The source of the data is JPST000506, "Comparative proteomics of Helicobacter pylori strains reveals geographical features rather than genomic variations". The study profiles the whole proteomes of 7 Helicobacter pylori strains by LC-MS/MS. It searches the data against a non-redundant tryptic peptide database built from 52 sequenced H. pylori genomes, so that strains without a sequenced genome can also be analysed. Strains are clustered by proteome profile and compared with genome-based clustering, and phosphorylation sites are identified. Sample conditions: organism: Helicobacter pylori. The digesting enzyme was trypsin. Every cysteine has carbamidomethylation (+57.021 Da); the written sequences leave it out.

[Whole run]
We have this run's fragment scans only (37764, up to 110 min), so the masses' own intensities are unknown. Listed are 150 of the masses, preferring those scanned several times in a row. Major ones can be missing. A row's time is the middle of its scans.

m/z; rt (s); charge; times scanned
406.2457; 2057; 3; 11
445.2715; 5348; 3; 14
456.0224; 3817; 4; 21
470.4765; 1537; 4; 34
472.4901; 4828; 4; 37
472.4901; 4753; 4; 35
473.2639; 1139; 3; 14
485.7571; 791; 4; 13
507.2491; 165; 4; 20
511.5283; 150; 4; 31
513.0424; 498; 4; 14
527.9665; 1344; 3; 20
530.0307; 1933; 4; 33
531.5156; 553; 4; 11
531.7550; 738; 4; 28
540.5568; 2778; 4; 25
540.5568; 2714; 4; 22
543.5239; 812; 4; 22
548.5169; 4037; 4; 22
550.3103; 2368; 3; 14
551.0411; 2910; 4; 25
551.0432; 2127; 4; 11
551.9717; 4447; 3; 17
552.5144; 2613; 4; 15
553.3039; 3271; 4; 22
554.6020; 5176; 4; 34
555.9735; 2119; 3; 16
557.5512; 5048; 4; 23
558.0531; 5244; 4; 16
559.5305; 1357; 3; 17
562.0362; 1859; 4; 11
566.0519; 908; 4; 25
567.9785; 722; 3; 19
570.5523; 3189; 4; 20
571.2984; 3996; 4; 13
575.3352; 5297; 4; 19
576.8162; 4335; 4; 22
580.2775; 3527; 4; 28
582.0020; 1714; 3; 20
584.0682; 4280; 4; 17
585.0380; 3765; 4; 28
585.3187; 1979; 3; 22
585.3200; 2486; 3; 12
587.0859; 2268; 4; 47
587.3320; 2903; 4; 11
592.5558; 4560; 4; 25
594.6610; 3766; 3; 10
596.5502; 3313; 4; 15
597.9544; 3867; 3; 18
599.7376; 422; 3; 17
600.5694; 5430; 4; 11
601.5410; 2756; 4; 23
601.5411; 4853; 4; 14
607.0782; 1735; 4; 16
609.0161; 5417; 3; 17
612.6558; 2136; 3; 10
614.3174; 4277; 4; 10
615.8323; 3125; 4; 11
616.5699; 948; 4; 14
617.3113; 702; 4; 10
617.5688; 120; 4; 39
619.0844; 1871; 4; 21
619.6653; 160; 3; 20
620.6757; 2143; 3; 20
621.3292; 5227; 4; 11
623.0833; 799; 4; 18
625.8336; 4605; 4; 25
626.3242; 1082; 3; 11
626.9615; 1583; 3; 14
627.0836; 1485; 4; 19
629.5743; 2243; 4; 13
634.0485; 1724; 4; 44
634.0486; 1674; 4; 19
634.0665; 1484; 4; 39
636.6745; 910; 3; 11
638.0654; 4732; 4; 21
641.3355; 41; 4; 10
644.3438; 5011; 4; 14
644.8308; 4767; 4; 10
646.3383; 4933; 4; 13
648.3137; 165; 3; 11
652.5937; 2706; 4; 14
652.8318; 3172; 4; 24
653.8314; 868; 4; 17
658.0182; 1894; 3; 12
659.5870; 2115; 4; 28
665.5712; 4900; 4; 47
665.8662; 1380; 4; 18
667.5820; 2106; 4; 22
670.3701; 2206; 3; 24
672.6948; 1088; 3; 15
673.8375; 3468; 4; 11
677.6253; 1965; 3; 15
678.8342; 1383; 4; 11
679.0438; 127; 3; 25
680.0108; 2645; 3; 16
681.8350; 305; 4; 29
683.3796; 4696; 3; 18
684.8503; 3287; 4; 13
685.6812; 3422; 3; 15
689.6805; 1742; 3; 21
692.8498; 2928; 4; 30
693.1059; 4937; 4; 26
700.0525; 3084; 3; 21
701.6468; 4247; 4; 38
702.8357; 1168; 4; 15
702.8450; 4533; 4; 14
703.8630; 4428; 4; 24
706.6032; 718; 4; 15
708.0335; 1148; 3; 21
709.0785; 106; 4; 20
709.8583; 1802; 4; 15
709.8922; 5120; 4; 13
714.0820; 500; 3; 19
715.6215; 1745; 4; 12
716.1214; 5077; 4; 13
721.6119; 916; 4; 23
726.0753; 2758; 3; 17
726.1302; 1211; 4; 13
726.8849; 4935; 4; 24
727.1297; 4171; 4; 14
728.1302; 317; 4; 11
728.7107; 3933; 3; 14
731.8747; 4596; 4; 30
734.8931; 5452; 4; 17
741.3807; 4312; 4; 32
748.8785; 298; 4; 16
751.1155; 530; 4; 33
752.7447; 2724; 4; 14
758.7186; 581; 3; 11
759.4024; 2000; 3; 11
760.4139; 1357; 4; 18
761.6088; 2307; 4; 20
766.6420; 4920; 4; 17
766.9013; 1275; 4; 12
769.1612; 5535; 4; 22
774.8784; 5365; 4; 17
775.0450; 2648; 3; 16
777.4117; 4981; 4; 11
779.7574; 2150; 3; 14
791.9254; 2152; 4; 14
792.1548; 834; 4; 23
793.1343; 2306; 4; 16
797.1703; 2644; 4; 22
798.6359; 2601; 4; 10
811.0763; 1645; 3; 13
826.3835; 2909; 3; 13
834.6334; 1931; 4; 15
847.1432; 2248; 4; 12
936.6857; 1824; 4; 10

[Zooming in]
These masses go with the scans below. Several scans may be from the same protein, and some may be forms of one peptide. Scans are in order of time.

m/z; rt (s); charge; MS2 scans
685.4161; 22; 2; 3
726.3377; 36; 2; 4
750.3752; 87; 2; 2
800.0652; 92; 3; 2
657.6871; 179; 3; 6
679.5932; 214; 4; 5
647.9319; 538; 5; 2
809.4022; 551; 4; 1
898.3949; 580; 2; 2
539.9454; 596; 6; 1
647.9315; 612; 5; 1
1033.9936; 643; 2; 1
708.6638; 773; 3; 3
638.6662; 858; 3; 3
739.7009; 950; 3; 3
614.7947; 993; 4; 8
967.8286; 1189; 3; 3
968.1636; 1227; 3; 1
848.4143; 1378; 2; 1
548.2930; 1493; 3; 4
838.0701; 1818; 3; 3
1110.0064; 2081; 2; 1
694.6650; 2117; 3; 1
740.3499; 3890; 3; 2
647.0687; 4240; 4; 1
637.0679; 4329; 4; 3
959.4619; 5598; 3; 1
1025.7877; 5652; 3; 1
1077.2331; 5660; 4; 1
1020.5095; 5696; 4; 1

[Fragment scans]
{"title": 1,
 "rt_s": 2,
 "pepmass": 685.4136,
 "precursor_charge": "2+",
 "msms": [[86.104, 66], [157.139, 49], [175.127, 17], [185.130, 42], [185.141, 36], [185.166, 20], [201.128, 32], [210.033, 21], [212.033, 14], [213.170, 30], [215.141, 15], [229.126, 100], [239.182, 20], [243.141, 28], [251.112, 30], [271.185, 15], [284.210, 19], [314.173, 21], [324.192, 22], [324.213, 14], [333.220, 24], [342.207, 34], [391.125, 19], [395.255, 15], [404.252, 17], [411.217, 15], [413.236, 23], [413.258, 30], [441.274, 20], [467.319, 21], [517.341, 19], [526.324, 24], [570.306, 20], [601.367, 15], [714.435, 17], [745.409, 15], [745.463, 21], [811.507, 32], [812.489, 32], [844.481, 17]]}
Annotated peaks: 404.252 y4+, 517.341 y5+, 185.130 b2+, 413.236 b4+, 526.324 b5+
Top hit: ALVELVEVLAVSK, 0.90
From: Large ribosomal subunit protein bL21 (rplU, P56046)

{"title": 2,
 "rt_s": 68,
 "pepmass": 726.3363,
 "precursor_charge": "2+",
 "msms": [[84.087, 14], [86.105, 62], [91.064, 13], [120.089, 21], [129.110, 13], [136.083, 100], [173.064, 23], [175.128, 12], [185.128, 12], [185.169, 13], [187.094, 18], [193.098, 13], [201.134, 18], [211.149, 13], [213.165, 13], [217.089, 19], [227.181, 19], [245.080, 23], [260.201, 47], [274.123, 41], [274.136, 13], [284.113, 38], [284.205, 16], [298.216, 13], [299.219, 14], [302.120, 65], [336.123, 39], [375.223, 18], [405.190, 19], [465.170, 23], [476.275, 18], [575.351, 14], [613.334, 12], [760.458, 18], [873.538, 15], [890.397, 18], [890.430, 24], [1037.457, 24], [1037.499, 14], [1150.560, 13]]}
Annotated peaks: 890.430 y6+, 1037.499 y7+, 1150.560 y8+, 274.123 a2+
Top hit: DWLFYFNYQR, 0.90
From: TonB-dependent receptor family protein (F7209_00460, A0ABD6HGR4)

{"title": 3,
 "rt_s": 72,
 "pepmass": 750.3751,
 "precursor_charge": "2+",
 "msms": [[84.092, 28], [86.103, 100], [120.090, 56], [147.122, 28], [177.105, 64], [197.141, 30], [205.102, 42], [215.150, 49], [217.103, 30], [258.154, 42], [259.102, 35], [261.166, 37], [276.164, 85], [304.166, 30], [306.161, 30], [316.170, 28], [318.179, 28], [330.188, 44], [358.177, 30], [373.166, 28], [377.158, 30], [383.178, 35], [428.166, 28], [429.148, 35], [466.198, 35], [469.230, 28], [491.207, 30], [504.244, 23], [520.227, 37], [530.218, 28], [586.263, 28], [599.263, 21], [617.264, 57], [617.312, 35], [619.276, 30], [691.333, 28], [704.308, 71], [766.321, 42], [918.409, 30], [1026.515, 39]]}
Annotated peaks: 504.244 y4+, 619.276 y5+, 766.321 y6+, 318.179 b3+, 373.166 y3-NH3+, 177.105 a2+
Top hit: GFLGVFLFDNNEK, 0.90
From: Uncharacterized protein (HK440_07705, A0AAE7DUD4)

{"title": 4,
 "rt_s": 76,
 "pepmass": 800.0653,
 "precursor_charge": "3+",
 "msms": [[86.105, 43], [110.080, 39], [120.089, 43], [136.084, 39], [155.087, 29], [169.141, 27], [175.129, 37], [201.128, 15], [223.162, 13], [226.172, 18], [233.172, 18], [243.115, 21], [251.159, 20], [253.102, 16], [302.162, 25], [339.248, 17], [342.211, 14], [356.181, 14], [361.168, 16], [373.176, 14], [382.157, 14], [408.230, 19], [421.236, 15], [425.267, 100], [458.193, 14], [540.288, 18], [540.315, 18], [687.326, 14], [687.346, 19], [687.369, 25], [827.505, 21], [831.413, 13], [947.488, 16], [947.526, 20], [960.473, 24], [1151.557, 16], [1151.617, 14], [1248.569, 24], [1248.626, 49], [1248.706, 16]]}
Annotated peaks: 425.267 y3+, 540.288 y4+, 687.346 y5+, 947.526 y7+, 1151.617 y9+, 408.230 y3-NH3+
Top hit: LGPVYTNQNYPGFFIFDHLR, 0.90
From: Ligand-gated channel (DD776_03745, A0A496JCD6)

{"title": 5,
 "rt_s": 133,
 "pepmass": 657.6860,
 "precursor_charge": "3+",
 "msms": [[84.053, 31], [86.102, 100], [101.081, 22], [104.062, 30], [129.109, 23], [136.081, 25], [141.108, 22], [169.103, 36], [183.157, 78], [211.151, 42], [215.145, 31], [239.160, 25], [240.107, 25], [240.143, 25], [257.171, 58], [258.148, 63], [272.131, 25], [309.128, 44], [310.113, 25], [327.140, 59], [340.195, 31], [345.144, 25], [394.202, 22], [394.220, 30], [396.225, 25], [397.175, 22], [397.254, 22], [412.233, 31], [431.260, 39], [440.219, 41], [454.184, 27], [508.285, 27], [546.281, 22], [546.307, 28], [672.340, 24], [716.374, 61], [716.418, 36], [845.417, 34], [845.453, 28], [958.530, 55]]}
Annotated peaks: 431.260 y4+, 546.281 y5+, 845.453 y8+, 958.530 y9+, 345.144 b3+, 258.148 y2-NH3+, 440.219 b4-H2O+
Top hit: EQSIITMPLLEGLDGVQK, 0.90
From: Tyrosine--tRNA ligase (tyrS, Q9ZL69)

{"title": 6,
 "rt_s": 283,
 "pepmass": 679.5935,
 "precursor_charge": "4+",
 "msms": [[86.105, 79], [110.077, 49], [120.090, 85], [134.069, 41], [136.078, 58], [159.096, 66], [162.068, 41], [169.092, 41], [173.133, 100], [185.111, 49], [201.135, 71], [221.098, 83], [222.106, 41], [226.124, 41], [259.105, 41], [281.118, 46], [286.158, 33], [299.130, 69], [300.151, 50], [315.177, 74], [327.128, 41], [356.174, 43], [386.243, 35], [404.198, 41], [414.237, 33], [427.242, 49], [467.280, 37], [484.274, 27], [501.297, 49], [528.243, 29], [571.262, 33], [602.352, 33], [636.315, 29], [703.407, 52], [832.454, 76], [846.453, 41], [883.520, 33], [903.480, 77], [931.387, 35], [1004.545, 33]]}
Annotated peaks: no ion series assigned
Top hit: none found

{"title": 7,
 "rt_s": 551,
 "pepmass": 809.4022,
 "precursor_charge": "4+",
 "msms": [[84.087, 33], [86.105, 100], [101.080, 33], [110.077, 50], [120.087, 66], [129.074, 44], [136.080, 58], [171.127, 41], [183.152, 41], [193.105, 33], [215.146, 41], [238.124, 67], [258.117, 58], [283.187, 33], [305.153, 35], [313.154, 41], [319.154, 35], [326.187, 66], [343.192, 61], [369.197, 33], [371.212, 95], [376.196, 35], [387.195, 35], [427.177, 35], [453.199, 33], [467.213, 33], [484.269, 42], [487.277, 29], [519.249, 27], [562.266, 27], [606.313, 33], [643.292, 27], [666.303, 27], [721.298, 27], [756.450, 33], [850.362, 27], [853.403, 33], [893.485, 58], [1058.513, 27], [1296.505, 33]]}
Annotated peaks: 756.450 y6+, 519.249 b5-H2O+
Top hit: DLPPNTNFAGAIPAMEIHEWHHFLAHLR, 0.60
From: UDP-3-O-acylglucosamine N-acyltransferase (lpxD, O24991), if the peptide is right

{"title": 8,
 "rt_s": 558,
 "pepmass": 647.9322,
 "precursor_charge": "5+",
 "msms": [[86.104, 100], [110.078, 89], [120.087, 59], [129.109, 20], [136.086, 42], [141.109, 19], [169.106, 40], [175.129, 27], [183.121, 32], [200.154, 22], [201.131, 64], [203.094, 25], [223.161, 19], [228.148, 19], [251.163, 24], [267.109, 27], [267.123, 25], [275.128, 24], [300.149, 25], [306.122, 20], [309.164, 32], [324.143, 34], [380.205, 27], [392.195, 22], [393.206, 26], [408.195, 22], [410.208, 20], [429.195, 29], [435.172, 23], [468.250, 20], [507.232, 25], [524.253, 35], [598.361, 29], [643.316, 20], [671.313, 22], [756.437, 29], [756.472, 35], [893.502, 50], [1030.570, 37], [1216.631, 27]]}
Annotated peaks: 756.437 y6+, 893.502 y7+, 1030.570 y8+, 1216.631 y9+
Top hit: DLPPNTNFAGAIPAMEIHEWHHFLAHLR picked at isotope +1, 0.50; or DLPPNTN[Deamidated]FAGAIPAMEIHEWHHFLAHLR, 0.05; or DLPPN[Deamidated]TNFAGAIPAMEIHEWHHFLAHLR, 0.05
From: UDP-3-O-acylglucosamine N-acyltransferase (lpxD, O24991), if the peptide is right

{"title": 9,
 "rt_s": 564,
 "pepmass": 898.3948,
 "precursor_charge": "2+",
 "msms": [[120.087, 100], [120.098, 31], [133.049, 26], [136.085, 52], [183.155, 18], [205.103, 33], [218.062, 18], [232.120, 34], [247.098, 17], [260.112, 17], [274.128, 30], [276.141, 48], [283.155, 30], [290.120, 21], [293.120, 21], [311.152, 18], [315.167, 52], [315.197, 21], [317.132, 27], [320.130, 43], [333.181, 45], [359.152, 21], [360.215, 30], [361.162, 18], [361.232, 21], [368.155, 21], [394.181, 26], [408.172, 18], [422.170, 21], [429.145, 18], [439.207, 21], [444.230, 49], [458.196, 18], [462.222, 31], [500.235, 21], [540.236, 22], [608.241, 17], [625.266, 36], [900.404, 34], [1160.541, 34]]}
Annotated peaks: 333.181 y3+, 462.222 y4+, 900.404 y8+, 1160.541 y10+, 320.130 b3+, 315.167 y3-H2O+, 317.132 int(GCV)
Top hit: DGFGCVFLGAFYEEGK, 0.90
From: Beta-lactamase (hcpA, A0AAE7P6U6)

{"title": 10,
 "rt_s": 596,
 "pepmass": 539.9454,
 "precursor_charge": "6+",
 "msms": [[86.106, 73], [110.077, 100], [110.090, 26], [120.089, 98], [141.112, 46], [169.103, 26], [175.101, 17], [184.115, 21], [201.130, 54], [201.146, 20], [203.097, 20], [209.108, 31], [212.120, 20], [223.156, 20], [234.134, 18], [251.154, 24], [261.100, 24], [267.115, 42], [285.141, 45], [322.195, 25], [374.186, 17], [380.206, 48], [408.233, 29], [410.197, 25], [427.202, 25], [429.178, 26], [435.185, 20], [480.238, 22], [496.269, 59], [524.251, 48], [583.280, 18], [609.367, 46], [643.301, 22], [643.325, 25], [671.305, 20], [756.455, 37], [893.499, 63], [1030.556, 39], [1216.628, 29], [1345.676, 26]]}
Annotated peaks: 893.499 y7+, 1030.556 y8+, 1216.628 y9+, 1345.676 y10+, 408.233 y3-NH3+
Top hit: DLPPNTNFAGAIPAMEIHEWHHFLAHLR, 0.60
From: UDP-3-O-acylglucosamine N-acyltransferase (lpxD, O24991), if the peptide is right

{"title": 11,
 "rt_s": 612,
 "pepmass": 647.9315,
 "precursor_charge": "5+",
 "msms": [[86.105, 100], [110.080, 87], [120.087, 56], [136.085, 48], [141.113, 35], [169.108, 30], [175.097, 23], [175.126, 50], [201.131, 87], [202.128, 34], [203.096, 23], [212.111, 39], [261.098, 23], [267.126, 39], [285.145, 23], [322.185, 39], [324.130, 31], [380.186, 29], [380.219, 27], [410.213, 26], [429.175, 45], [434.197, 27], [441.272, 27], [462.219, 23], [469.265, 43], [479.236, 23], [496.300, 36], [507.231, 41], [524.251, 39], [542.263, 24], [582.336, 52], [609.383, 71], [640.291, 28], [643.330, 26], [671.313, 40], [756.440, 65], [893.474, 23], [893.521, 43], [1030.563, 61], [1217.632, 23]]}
Annotated peaks: 496.300 y4+, 609.383 y5+, 756.440 y6+, 893.521 y7+, 1030.563 y8+
Top hit: DLPPNTNFAGAIPAMEIHEWHHFLAHLR picked at isotope +1, 0.50; or DLPPNTN[Deamidated]FAGAIPAMEIHEWHHFLAHLR, 0.05; or DLPPN[Deamidated]TNFAGAIPAMEIHEWHHFLAHLR, 0.05
From: UDP-3-O-acylglucosamine N-acyltransferase (lpxD, O24991), if the peptide is right

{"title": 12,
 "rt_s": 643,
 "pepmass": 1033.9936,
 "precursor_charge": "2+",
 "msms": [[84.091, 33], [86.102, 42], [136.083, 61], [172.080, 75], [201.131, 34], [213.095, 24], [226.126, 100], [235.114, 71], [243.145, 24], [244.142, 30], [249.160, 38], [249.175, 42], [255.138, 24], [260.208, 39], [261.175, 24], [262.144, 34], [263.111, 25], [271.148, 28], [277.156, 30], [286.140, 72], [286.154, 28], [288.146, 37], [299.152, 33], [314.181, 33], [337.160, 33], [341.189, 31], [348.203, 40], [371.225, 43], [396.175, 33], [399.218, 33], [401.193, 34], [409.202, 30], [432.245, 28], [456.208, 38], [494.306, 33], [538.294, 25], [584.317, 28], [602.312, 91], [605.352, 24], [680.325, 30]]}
Annotated peaks: no ion series assigned
Top hit: not identified

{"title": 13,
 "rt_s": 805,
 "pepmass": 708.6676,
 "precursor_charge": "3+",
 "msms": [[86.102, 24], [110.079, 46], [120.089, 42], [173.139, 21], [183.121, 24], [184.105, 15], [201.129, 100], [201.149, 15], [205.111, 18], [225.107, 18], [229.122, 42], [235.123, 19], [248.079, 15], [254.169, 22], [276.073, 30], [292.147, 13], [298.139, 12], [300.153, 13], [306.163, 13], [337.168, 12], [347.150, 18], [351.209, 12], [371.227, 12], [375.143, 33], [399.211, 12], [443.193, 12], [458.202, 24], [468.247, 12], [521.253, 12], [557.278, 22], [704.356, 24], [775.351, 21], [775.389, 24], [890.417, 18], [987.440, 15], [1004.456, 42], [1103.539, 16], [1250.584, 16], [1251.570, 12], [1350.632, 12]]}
Annotated peaks: 399.211 y3+, 557.278 y5+, 704.356 y6+, 775.389 y7+, 890.417 y8+, 1004.456 y9+, 1103.539 y10+, 1250.584 y11+, 229.122 b2+, 300.153 b3+, 987.440 y9-NH3+
Top hit: DLASLCDVFVNDAFGTSHR, 0.99
From: Phosphoglycerate kinase (pgk, P56154)

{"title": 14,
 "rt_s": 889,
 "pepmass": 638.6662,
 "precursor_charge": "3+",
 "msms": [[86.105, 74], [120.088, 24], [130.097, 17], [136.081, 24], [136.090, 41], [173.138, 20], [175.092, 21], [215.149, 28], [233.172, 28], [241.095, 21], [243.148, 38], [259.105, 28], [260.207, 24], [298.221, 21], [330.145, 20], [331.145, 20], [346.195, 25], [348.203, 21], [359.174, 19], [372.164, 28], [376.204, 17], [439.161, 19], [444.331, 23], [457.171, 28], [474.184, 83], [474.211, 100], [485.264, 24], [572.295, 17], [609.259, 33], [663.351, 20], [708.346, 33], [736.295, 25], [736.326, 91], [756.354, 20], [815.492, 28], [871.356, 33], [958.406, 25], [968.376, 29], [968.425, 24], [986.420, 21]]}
Annotated peaks: 815.492 y7+, 359.174 b3+, 736.326 b6+, 986.420 b8+, 457.171 b4-NH3+, 968.425 b8-H2O+
Top hit: DRSDYVYSIEELIALK, 0.90
From: Phosphatidylglycerol lysyltransferase C-terminal domain-containing protein (BB406_03765, A0AAE5NYR1)

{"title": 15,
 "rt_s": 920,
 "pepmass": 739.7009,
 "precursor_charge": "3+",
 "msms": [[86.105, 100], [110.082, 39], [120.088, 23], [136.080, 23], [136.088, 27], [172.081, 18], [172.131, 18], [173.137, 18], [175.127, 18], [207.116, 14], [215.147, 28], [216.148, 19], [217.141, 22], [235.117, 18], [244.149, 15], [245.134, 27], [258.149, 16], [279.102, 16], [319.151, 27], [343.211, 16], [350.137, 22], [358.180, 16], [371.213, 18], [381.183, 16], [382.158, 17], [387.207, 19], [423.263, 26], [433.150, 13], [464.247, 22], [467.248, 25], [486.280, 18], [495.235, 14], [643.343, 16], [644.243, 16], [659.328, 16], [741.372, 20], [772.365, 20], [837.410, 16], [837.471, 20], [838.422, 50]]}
Annotated peaks: 423.263 y3+, 245.134 b2+, 659.328 b6-NH3+, 217.141 a2+
Top hit: IMLGNFVLSSGYYDAYYLK, 0.60
From: Glutamyl-tRNA(Gln) amidotransferase subunit A (gatA, A0AB37V1N7), if the peptide is right

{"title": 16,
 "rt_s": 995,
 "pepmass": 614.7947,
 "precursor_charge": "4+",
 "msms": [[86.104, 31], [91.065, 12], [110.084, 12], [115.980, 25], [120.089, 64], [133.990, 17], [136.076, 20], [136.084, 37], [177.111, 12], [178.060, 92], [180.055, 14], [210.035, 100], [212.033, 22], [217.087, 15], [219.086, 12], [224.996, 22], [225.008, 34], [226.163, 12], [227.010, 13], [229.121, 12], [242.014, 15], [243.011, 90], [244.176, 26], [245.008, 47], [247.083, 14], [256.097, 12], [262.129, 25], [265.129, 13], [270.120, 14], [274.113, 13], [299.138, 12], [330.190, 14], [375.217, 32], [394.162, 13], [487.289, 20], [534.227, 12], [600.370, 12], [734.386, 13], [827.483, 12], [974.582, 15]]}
Annotated peaks: 487.289 y4+, 600.370 y5+, 827.483 y7+, 974.582 y8+, 136.076 immonium Y
Top hit: ADM[Oxidation]YTYGFGTDMLFNIIDKPK, 0.30; or ADMYTYGFGTDM[Oxidation]LFNIIDKPK, 0.30
From: Membrane protein (AA977_06655, A0A1A9HEZ2), if the peptide is right

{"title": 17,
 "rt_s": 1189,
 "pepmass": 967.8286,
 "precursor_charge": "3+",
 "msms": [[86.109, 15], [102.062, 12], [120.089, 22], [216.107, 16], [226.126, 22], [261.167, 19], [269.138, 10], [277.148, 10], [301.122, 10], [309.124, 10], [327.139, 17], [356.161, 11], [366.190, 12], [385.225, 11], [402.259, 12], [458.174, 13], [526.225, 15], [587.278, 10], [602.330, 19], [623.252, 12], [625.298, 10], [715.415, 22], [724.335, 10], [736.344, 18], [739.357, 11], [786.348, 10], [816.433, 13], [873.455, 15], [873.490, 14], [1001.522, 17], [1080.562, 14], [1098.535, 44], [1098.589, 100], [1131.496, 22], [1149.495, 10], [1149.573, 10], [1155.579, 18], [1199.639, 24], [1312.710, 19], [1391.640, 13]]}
Annotated peaks: 602.330 y5+, 715.415 y6+, 873.490 y8+, 1001.522 y9+, 1098.589 y10+, 1199.639 y11+, 1312.710 y12+, 736.344 b6+, 1391.640 b12+, 385.225 y3-NH3+, 1080.562 y10-H2O+, 587.278 b5-H2O+, 1131.496 b10-H2O+
Top hit: IFESQMLNGEIEVVLTPQGTLAENLR, 0.90
From: Succinyl-CoA:3-ketoacid coenzyme A transferase subunit A (scoA, Q9ZLE3)

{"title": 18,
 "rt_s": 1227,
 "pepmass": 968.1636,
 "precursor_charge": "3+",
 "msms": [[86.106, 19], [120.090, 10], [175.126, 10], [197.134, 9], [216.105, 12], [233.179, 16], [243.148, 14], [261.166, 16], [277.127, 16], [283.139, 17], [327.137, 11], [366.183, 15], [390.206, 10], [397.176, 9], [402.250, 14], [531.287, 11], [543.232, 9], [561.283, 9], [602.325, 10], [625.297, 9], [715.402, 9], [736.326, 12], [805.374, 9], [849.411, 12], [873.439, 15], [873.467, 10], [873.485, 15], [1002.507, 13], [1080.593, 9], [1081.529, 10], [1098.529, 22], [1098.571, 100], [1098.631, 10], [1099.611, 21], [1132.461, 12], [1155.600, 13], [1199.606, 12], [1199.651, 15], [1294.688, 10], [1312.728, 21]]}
Compared with scan 17, this peptide measures about 1.00 Da heavier. Shared peaks include that scan's y5+, y6+, y8+, y10+, y11+ and y12+.
Annotated peaks: 402.250 y3+, 531.287 y4+, 602.325 y5+, 715.402 y6+, 873.485 y8+, 1098.571 y10+, 1199.651 y11+, 1312.728 y12+, 390.206 b3+, 736.326 b6+, 849.411 b7+, 1080.593 y10-H2O+, 1294.688 y12-H2O+, 243.148 b2-H2O+, 283.139 int(PQG)
Top hit: IFESQMLN[Deamidated]GEIEVVLTPQGTLAENLR, 0.65; or IFESQMLNGEIEVVLTPQGTLAENLR picked at isotope +1, 0.15
From: Succinyl-CoA:3-ketoacid coenzyme A transferase subunit A (scoA, Q9ZLE3), if the peptide is right

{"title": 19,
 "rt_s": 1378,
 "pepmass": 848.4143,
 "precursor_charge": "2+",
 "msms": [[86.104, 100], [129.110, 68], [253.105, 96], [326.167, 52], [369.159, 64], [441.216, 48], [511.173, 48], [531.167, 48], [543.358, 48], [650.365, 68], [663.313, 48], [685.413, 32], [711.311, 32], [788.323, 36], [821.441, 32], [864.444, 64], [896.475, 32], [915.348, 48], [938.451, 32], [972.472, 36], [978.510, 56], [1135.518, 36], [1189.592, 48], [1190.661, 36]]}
Annotated peaks: no ion series assigned
Top hit: none found

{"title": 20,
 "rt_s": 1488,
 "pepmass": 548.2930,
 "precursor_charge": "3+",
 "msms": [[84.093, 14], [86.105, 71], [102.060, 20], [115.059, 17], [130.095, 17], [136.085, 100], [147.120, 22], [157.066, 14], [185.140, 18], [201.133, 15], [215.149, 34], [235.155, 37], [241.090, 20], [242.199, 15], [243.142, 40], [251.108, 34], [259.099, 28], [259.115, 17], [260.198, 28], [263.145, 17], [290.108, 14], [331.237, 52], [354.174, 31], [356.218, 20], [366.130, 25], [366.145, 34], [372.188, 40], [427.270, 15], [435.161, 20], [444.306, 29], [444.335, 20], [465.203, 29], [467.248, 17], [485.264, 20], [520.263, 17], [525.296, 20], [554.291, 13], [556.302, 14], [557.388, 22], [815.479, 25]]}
Annotated peaks: 260.198 y2+, 331.237 y3+, 815.479 y7+, 366.130 b3+, 465.203 b4+
Top hit: SDYVYSIEELIALK, 0.90
From: Phosphatidylglycerol lysyltransferase C-terminal domain-containing protein (BB406_03765, A0AAE5NYR1)

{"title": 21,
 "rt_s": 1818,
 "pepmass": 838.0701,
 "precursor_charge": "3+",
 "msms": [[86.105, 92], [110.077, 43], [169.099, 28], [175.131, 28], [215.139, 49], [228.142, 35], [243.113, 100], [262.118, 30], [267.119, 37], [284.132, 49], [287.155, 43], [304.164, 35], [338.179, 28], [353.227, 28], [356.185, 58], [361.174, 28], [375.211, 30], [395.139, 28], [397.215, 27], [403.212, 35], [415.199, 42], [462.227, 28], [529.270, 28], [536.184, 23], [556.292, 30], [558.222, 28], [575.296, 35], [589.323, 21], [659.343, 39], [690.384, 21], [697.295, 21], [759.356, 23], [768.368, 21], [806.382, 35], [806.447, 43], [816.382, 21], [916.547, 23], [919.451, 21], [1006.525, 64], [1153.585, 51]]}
Annotated peaks: 304.164 y2+, 659.343 y5+, 1006.525 y8+, 1153.585 y9+, 243.113 b3+, 356.185 b4+, 816.382 b8+, 415.199 y3-NH3+, 338.179 b4-H2O+
Top hit: NGALISMENGEATAFSLFNIQER, 0.90
From: Large ribosomal subunit assembly factor BipA (bipA, O25225)

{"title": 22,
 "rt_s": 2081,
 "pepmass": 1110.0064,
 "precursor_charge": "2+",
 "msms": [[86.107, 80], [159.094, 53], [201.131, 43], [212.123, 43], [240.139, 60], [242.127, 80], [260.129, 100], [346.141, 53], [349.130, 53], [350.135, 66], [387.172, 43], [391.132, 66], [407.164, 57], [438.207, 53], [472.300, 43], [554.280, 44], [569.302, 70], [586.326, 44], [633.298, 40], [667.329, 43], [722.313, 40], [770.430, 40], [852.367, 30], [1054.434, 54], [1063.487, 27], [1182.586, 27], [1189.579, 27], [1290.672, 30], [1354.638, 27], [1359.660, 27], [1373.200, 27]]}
Annotated peaks: 1182.586 y10+, 1354.638 y12+, 260.129 b3+, 633.298 y5-NH3+
Top hit: TGTVMDIFGDSFNAINEM[Oxidation]IK, 0.60
From: a variant or close relative of Outer membrane protein HopM (hopM, A0A7G1HT06), if the peptide is right

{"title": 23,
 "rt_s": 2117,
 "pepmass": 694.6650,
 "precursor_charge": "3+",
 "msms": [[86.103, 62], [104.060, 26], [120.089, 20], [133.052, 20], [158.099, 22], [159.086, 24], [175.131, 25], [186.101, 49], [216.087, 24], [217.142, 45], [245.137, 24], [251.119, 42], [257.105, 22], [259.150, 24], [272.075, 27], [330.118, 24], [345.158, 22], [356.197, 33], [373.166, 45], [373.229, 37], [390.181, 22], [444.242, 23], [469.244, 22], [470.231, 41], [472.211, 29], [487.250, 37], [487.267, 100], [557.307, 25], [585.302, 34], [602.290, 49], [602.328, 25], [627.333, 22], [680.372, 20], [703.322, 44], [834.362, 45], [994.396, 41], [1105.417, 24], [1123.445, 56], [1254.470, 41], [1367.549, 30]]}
Annotated peaks: 487.267 y4+, 602.290 y5+, 834.362 y7+, 994.396 y8+, 1123.445 y9+, 1254.470 y10+, 1367.549 y11+, 390.181 b4+, 602.328 b6+, 356.197 y3-NH3+, 469.244 y4-H2O+, 470.231 y4-NH3+, 472.211 b5-NH3+, 585.302 b6-NH3+
Top hit: ANFGVLIIMECMTDNPTR, 0.99
From: Probable transcriptional regulatory protein HP_0162 (HP_0162, O24970) (or a close relative)

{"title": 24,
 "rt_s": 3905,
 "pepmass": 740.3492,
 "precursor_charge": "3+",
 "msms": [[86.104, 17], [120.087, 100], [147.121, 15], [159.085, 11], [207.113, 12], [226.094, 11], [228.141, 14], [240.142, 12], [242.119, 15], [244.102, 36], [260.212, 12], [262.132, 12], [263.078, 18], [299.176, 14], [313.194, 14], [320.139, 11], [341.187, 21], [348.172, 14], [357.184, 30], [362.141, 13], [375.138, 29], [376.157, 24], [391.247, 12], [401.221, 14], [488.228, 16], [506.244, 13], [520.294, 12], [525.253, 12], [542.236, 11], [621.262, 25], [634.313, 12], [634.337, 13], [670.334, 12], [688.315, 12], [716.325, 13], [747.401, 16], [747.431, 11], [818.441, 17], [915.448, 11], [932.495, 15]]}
Annotated peaks: 634.313 y5+, 747.401 y6+, 818.441 y7+, 932.495 y8+, 621.262 b6+, 915.448 y8-NH3+, 341.187 b4-H2O+, 670.334 b7-CH4SO+, 716.325 b7-H2O+
Top hit: TGTVM[Oxidation]DIFGDSFNAINEMIK, 0.90
From: a variant or close relative of Outer membrane protein HopM (hopM, A0A7G1HT06)

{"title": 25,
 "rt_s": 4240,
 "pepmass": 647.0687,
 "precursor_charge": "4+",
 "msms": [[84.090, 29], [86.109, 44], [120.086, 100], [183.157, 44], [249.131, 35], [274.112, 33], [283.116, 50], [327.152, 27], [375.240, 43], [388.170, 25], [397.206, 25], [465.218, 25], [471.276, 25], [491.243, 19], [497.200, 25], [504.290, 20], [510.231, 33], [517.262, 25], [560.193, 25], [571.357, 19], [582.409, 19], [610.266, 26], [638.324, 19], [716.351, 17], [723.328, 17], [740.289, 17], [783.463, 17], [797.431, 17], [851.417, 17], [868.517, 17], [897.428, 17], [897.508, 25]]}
Annotated peaks: no ion series assigned
Top hit: no reliable match

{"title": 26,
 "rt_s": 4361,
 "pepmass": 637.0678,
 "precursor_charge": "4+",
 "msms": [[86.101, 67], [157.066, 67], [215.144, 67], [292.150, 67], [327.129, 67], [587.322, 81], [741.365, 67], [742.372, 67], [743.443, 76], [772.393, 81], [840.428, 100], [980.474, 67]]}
Annotated peaks: no ion series assigned
Top hit: unidentified

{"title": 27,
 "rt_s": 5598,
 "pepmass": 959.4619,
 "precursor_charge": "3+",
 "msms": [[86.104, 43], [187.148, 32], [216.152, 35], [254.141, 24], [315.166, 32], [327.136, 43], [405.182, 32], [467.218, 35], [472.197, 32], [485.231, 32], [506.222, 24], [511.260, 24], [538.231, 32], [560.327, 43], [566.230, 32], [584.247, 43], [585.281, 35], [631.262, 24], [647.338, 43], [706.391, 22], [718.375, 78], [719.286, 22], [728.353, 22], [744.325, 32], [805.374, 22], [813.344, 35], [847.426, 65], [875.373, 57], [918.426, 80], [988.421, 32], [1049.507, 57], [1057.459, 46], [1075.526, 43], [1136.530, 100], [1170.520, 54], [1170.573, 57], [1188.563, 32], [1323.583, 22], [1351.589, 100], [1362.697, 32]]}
Annotated peaks: 647.338 y6+, 718.375 y7+, 847.426 y8+, 1049.507 y10+, 1136.530 y11+, 1362.697 y13+, 584.247 b5+, 875.373 b7+, 1188.563 b10+, 315.166 y6-H2O++, 566.230 b5-H2O+, 1057.459 b9-H2O+, 1170.573 b10-H2O+, 805.374 b13-H2O++
Top hit: MLDSHYQISIYYIISMAEASSNLAR, 0.90
From: Glutamyl-tRNA(Gln) amidotransferase subunit A (gatA, A0AB37V1N7)

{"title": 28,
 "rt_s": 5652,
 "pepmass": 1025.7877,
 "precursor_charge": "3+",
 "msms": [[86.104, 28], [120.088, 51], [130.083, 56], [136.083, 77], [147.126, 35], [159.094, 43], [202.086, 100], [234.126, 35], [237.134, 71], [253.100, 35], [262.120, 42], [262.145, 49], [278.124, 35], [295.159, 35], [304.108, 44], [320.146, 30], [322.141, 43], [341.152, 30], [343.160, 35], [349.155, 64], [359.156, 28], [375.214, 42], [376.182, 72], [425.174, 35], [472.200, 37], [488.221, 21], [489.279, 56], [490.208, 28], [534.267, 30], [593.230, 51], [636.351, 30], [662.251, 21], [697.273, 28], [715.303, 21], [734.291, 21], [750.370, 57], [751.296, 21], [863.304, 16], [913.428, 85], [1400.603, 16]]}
Annotated peaks: 262.145 y2+, 376.182 y3+, 750.370 y6+, 913.428 y7+, 349.155 b3+, 359.156 y3-NH3+, 593.230 b5-NH3+, 751.296 b7-NH3+, 322.141 int(TYG), 343.160 int(IND), 159.094 immonium W
Top hit: SNFFNSASDVWTYGVGMDALYNFINDK, 0.60
From: Outer membrane protein HopM (hopM, A0A7G1HT06), if the peptide is right

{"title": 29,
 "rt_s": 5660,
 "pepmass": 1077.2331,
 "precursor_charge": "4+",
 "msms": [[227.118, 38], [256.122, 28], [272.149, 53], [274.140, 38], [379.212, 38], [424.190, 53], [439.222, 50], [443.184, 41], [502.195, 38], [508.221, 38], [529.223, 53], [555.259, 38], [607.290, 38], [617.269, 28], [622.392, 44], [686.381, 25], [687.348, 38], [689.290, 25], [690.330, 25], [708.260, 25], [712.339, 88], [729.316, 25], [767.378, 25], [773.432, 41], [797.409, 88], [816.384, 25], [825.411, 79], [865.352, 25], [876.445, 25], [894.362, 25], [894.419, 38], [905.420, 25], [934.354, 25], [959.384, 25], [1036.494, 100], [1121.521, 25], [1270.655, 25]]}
Annotated peaks: no ion series assigned
Top hit: no reliable match

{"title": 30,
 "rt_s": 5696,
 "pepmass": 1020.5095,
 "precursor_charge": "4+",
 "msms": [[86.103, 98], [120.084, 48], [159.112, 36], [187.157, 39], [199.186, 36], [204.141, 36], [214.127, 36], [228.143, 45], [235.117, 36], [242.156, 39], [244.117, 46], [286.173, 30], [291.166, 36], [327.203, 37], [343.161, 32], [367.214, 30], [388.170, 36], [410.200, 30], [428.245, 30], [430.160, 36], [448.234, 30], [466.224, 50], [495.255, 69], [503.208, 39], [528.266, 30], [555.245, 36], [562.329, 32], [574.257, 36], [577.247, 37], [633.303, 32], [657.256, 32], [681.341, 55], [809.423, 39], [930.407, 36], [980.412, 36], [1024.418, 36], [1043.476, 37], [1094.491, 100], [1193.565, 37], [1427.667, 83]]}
Annotated peaks: 291.166 y3+, 495.255 y5+, 681.341 y6+, 1094.491 y12+, 1193.565 y13+, 1427.667 y15+, 930.407 b9+, 286.173 int(ATI), 327.203 int(INV)
Top hit: ISSVNDAENLLQQAATIINVLTTQNPHVNGGGGAWGFSGK, 0.60
From: a variant or close relative of Outer membrane protein HopM (hopM, A0A7G1HT06), if the peptide is right

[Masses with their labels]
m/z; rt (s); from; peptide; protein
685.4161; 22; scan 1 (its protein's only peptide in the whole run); ALVELVEVLAVSK; rplU (rests on one peptide)
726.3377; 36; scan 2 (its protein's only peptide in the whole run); DWLFYFNYQR; TonB-dependent receptor family protein (A0ABD6HGR4) (rests on one peptide)
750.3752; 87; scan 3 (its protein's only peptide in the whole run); GFLGVFLFDNNEK; Uncharacterized protein (A0AAE7DUD4) (rests on one peptide)
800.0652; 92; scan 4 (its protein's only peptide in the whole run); LGPVYTNQNYPGFFIFDHLR; Ligand-gated channel (A0A496JCD6) (rests on one peptide)
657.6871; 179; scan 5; EQSIITMPLLEGLDGVQK; tyrS
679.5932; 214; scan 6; unknown; -
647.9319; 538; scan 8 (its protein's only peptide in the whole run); DLPPNTNFAGAIPAMEIHEWHHFLAHLR picked at isotope +1 (only a guess); lpxD, if the peptide is right (rests on one peptide)
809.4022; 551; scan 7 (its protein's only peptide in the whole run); DLPPNTNFAGAIPAMEIHEWHHFLAHLR (uncertain); lpxD, if the peptide is right (rests on one peptide)
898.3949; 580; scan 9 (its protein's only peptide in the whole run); DGFGCVFLGAFYEEGK; hcpA (rests on one peptide)
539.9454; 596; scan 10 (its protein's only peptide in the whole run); DLPPNTNFAGAIPAMEIHEWHHFLAHLR (uncertain); lpxD, if the peptide is right (rests on one peptide)
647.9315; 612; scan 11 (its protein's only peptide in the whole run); DLPPNTNFAGAIPAMEIHEWHHFLAHLR picked at isotope +1 (only a guess); lpxD, if the peptide is right (rests on one peptide)
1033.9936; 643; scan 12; unknown; -
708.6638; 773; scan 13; DLASLCDVFVNDAFGTSHR; pgk
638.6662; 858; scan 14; DRSDYVYSIEELIALK; Phosphatidylglycerol lysyltransferase C-terminal domain-containing protein (A0AAE5NYR1)
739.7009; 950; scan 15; IMLGNFVLSSGYYDAYYLK (uncertain); gatA, if the peptide is right
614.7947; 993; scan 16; ADM[Oxidation]YTYGFGTDMLFNIIDKPK (only a guess); Membrane protein (A0A1A9HEZ2), if the peptide is right
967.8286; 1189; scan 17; IFESQMLNGEIEVVLTPQGTLAENLR; scoA
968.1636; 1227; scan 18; IFESQMLN[Deamidated]GEIEVVLTPQGTLAENLR (uncertain); scoA, if the peptide is right
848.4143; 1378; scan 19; unknown; -
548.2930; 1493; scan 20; SDYVYSIEELIALK; Phosphatidylglycerol lysyltransferase C-terminal domain-containing protein (A0AAE5NYR1)
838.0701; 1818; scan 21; NGALISMENGEATAFSLFNIQER; bipA
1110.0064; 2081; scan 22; TGTVMDIFGDSFNAINEM[Oxidation]IK (uncertain); a variant or close relative of hopM, if the peptide is right
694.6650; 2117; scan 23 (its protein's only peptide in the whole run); ANFGVLIIMECMTDNPTR; HP_0162 (or a close relative) (rests on one peptide)
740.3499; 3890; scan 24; TGTVM[Oxidation]DIFGDSFNAINEMIK; a variant or close relative of hopM
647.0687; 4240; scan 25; unknown; -
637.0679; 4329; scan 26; unknown; -
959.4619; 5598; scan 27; MLDSHYQISIYYIISMAEASSNLAR; gatA
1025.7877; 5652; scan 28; SNFFNSASDVWTYGVGMDALYNFINDK (uncertain); hopM, if the peptide is right
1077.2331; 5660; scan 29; unknown; -
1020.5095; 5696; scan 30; ISSVNDAENLLQQAATIINVLTTQNPHVNGGGGAWGFSGK (uncertain); a variant or close relative of hopM, if the peptide is right

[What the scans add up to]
- Scans 14 and 20: 2 peptides of Phosphatidylglycerol lysyltransferase C-terminal domain-containing protein (BB406_03765, A0AAE5NYR1). These scans cover residues 113-128 of its 290 residues.